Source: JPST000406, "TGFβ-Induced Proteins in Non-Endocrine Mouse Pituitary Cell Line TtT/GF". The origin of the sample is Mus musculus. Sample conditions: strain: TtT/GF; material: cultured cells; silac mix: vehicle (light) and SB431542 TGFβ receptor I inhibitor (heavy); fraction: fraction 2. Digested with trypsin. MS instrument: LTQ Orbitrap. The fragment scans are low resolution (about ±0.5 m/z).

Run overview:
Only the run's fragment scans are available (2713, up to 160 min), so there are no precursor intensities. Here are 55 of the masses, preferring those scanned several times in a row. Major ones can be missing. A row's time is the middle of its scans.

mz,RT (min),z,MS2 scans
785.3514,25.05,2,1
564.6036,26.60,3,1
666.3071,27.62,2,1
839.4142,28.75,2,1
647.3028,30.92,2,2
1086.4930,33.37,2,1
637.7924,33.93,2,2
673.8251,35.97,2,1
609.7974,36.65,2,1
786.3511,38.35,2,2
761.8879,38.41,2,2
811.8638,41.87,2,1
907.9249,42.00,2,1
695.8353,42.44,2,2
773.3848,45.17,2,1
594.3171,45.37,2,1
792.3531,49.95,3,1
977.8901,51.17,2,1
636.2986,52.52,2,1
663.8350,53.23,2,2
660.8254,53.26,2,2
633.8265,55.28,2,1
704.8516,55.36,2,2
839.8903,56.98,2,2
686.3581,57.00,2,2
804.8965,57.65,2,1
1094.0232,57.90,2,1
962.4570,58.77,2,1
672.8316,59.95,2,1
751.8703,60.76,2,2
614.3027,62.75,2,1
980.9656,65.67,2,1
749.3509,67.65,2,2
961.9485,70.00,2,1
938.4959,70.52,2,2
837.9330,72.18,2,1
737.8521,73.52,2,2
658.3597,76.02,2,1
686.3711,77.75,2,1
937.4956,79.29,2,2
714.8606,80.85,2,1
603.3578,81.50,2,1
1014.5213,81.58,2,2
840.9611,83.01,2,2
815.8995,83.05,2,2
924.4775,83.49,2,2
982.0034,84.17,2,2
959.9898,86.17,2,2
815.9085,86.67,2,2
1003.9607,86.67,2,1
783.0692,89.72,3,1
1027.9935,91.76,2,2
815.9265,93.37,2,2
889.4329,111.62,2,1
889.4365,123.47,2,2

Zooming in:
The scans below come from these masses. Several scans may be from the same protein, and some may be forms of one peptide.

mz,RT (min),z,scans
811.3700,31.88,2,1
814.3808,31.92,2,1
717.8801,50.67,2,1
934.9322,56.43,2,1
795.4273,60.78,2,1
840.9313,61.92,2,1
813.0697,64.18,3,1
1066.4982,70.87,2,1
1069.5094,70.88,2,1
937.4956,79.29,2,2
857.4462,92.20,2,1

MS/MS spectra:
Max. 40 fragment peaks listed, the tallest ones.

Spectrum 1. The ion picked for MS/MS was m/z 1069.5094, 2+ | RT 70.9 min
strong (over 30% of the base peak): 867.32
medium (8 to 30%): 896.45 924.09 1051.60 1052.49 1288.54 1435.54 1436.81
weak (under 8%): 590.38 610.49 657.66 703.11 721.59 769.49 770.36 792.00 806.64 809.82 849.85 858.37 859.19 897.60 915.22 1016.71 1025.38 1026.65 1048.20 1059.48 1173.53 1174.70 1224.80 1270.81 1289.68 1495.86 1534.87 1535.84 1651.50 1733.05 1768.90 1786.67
Peaks accounted for: y(16)^2 867.32; y(13) 1435.54; y(9) 896.45; y(12) 1288.54; a(9) 1051.60; y(16) 1733.05; y(12) iso1 1289.68; y(14) 1534.87; b(10)-18 1224.80; y(9) iso1 897.60; y(6) 610.49; y(12)-18 1270.81; y(11) 1173.53; b(16)-17 1768.90; y(11) iso1 1174.70; y(10) 1059.48
Assignment: EYIPTVFDNYSAQSAVDGR[+6.0201]
P(correct): 99%

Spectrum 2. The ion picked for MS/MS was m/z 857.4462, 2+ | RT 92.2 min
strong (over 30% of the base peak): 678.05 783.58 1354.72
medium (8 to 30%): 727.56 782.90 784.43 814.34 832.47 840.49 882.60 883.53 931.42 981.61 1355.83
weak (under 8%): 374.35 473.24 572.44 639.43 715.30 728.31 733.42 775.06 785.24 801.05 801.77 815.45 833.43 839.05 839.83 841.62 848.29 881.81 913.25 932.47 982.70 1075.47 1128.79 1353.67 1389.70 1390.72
Peaks accounted for: y(12)^2 678.05; y(12) 1354.72; y(7) 783.58; y(8) 882.60; y(12) iso1 1355.83; b(7)-18 814.34; b(8) 931.42; y(13)^2 727.56; b(7) 832.47; y(9) 981.61; y(7) iso1 784.43; y(8) iso1 883.53; b(7)-18 iso1 815.45; y(9) iso1 982.70; y(10) 1128.79; b(6) 733.42; b(7) iso1 833.43; b(8) iso1 932.47; b(6)-18 715.30
Assignment: EMVPEFVVPDLTGFK[+6.0201]
P(correct): 90%

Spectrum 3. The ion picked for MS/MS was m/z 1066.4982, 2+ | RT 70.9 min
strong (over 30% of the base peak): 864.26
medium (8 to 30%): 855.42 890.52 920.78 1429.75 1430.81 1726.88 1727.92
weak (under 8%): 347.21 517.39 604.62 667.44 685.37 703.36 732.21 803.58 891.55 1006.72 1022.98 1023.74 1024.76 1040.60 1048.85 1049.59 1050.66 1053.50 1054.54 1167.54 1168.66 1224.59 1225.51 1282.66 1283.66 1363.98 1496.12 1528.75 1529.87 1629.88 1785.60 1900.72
Against scan 1, the neutral mass is about 6.02 Da lighter. Shifted by that mass: that scan's y(9) to 890.52, y(10) to 1053.50, y(11) to 1167.54, y(12) to 1282.66, y(13) to 1429.75.
Peaks accounted for: y(16)^2 864.26; y(13) 1429.75; y(17)^2 920.78; y(13) iso1 1430.81; y(16) 1726.88; y(16) iso1 1727.92; y(9) 890.52; y(12) 1282.66; b(10)-18 1224.59; b(6) 703.36; y(8) 803.58; b(6)-18 685.37; y(3) 347.21; y(9) iso1 891.55; y(10) 1053.50; y(12) iso1 1283.66; y(11) 1167.54; b(10)-18 iso1 1225.51; y(5) 517.39; y(10) iso1 1054.54
Assignment: EYIPTVFDNYSAQSAVDGR
P(correct): 99%

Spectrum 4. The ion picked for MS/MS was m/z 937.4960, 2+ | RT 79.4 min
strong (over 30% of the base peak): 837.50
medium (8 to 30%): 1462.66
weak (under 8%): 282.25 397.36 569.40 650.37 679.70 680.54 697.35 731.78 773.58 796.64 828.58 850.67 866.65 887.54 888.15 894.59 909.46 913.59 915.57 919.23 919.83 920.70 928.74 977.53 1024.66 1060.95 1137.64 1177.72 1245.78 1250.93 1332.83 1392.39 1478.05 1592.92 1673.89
Peaks accounted for: y(15)^2 837.50; y(13) 1462.66; y(9) 1024.66; precursor-18^2 928.74; y(16)^2 888.15; y(10) 1137.64; y(6) 697.35; b(11) 1177.72; y(5) 569.40; b(15) 1592.92; y(15)-18^2 828.58; y(3) 397.36; y(2) 282.25
Assignment: VTPNPDLLDLVQTADEK[+6.0201]
P(correct): 99%

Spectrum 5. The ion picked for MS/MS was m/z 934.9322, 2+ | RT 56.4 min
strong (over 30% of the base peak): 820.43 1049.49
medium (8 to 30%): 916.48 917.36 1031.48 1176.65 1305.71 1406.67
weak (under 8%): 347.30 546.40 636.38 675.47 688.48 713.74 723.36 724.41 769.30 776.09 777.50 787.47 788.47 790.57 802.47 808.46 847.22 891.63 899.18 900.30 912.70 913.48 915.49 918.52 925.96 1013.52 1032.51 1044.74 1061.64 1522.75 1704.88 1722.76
Peaks accounted for: y(7) 820.43; b(9) 1049.49; b(9)-18 1031.48; y(10) 1176.65; y(11) 1305.71; y(12) 1406.67; y(8)-17 916.48; precursor-18^2 925.96; y(6) 723.36; b(7) 808.46; y(8)-18 915.49; y(9) 1061.64; b(15) 1722.76; y(3) 347.30; y(7)-18 802.47; y(6) iso1 724.41; y(5) 636.38; b(13) 1522.75; b(6)-18 675.47; b(5)-18 546.40; b(15)-18 1704.88
Assignment: YADLTEDQLPSC[+57.0215]ESLK
P(correct): 99%

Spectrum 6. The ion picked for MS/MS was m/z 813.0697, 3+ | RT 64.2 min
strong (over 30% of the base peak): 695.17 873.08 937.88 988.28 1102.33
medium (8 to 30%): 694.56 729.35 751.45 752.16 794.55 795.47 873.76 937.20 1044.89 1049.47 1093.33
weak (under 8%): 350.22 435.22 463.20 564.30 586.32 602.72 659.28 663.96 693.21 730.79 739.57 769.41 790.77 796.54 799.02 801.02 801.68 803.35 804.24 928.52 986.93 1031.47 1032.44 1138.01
Peaks accounted for: y(17)^2 988.28; y(12)^2 695.17; y(19)^2 1102.33; y(16)^2 937.88; y(15)^2 873.08; y(13)^2 751.45; y(18)^2 or y(9) 1044.89; b(9) 1049.47; y(19)-18^2 or b(19)^2 1093.33; b(3) 350.22; b(9)-18 1031.47; b(6) 693.21; a(4) 435.22; y(10)^2 602.72; b(4) 463.20
Assignment: YADLTEDQLPSC[+57.0215]ESLK[+6.0201]DTIAR[+6.0201]
P(correct): 99%

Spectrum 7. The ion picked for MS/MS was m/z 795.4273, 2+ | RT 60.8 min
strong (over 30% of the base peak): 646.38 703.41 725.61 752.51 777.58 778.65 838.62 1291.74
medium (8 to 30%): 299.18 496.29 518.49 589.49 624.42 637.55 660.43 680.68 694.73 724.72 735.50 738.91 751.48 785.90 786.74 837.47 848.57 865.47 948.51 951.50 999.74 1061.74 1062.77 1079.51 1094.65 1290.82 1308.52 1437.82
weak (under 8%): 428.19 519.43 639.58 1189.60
Peaks accounted for: y(12)^2 703.41; y(11) 1291.74; y(6) 725.61; b(7) 752.51; y(7) 838.62; y(11)^2 646.38; y(8) 951.50; y(4) 496.29; b(7)-17 735.50; b(12)-18 1290.82; b(8) 865.47; y(9) 1079.51; b(13) 1437.82; y(5) 624.42; y(9)-18 1061.74; b(8)-17 848.57; b(9)-18 948.51; a(8) 837.47; y(13)^2 738.91; b(10) 1094.65; y(9)-18 iso1 1062.77; b(12) 1308.52; b(3) 299.18; y(11)-18^2 637.55; b(6) 639.58
Assignment: IANPDQLLTQDVEK[+6.0201]
P(correct): 99%

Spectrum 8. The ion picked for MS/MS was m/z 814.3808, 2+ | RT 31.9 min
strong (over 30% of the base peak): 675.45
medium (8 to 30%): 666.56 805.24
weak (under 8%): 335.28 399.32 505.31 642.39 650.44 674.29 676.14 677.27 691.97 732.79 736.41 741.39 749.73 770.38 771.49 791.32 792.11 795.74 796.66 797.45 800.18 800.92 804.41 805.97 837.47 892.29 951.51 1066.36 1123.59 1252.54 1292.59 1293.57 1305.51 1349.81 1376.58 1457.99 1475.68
Peaks accounted for: y(13)^2 675.45; y(13)-18^2 666.56; precursor-18^2 805.24; y(11) 1123.59; y(9) 951.51; y(7) 736.41; b(14) 1475.68; y(8) 837.47; b(12) 1305.51; b(6) 677.27; y(14)^2 732.79; b(8) 892.29; b(13) 1376.58; b(7) 791.32
Assignment: YDPEGDNTGEQVAVK[+6.0201]
P(correct): 99%

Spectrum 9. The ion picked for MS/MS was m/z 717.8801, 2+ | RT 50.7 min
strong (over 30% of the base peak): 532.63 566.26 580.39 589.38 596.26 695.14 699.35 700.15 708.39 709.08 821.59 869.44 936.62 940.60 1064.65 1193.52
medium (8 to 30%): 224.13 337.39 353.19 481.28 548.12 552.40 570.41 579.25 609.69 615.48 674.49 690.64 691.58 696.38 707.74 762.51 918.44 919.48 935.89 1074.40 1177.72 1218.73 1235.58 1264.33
Peaks accounted for: y(8) 936.62; precursor-18^2 709.08; b(5)-18 596.26; y(6) 708.39; y(10)^2 589.38; y(5) 580.39; y(7) 821.59; y(9) 1064.65; y(10) 1177.72; b(4)-18 481.28; b(3)-18 353.19; y(3) 337.39; y(2) 224.13
Assignment: EQLQDLQDQIAK[+6.0201]
P(correct): 99%

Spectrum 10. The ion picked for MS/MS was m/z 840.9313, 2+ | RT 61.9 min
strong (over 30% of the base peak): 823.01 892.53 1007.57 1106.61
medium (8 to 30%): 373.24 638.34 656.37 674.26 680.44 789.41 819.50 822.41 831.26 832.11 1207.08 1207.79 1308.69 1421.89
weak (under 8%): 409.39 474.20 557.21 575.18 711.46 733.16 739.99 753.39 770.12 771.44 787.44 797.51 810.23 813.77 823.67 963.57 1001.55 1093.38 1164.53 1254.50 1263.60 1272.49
Peaks accounted for: y(9) 1007.57; y(8) 892.53; y(10) 1106.61; y(12) 1308.69; b(7) 789.41; y(11) 1207.79; b(6)-18 656.37; b(6) 674.26; y(13) 1421.89; y(6) 680.44; b(3) 373.24; y(3) 409.39; b(7)-18 771.44; b(5)-18 557.21; b(4) 474.20; y(13)^2 711.46; b(12)-18 1254.50; b(5) 575.18; b(9) 1001.55
Assignment: C[+57.0215]VLTTVDPDTGIIDR[+6.0201]
P(correct): 99%

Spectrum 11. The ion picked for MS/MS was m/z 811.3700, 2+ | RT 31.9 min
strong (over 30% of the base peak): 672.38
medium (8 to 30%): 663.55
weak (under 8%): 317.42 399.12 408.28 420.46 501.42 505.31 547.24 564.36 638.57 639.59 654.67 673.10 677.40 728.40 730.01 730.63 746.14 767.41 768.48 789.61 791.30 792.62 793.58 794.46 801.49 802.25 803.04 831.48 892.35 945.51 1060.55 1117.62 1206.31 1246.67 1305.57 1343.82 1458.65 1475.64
Compared with scan 8, this peptide measures about 6.02 Da lighter. Recurring here: that scan's b(7), b(8), b(12) and b(14). Shifted by that mass, divided by the ion's charge: scan 8's y(9) to 945.51, y(11) to 1117.62, y(13)^2 to 672.38, y(14)^2 to 730.01.
Peaks accounted for: y(13)^2 672.38; y(13)-18^2 663.55; y(11) 1117.62; precursor-18^2 802.25; b(14) 1475.64; y(9) 945.51; b(12) 1305.57; y(14)^2 730.01; b(8) 892.35; b(7) 791.30
Assignment: YDPEGDNTGEQVAVK
P(correct): 99%

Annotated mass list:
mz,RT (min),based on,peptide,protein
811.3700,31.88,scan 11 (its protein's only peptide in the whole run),YDPEGDNTGEQVAVK,Jak1 (rests on one peptide)
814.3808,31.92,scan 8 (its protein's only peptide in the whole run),YDPEGDNTGEQVAVK[+6.0201],Jak1 (rests on one peptide)
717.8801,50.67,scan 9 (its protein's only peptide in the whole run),EQLQDLQDQIAK[+6.0201],Golga5 (rests on one peptide)
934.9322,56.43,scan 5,YADLTEDQLPSC[+57.0215]ESLK,Pgam1
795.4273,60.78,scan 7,IANPDQLLTQDVEK[+6.0201],Abcd3
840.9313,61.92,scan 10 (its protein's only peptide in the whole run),C[+57.0215]VLTTVDPDTGIIDR[+6.0201],Mtarc2 (rests on one peptide)
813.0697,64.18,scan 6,YADLTEDQLPSC[+57.0215]ESLK[+6.0201]DTIAR[+6.0201],Pgam1
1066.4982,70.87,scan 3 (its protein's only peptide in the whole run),EYIPTVFDNYSAQSAVDGR,Rhog (rests on one peptide)
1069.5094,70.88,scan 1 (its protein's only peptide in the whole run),EYIPTVFDNYSAQSAVDGR[+6.0201],Rhog (rests on one peptide)
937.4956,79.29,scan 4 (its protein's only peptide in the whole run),VTPNPDLLDLVQTADEK[+6.0201],Synpo (rests on one peptide)
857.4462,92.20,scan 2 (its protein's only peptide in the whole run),EMVPEFVVPDLTGFK[+6.0201],Mrpl41 (rests on one peptide)

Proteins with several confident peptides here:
- Scans 5 and 6: 2 peptides of Phosphoglycerate mutase 1 (Pgam1, Q9DBJ1). These scans cover residues 142-162 of its 254 residues.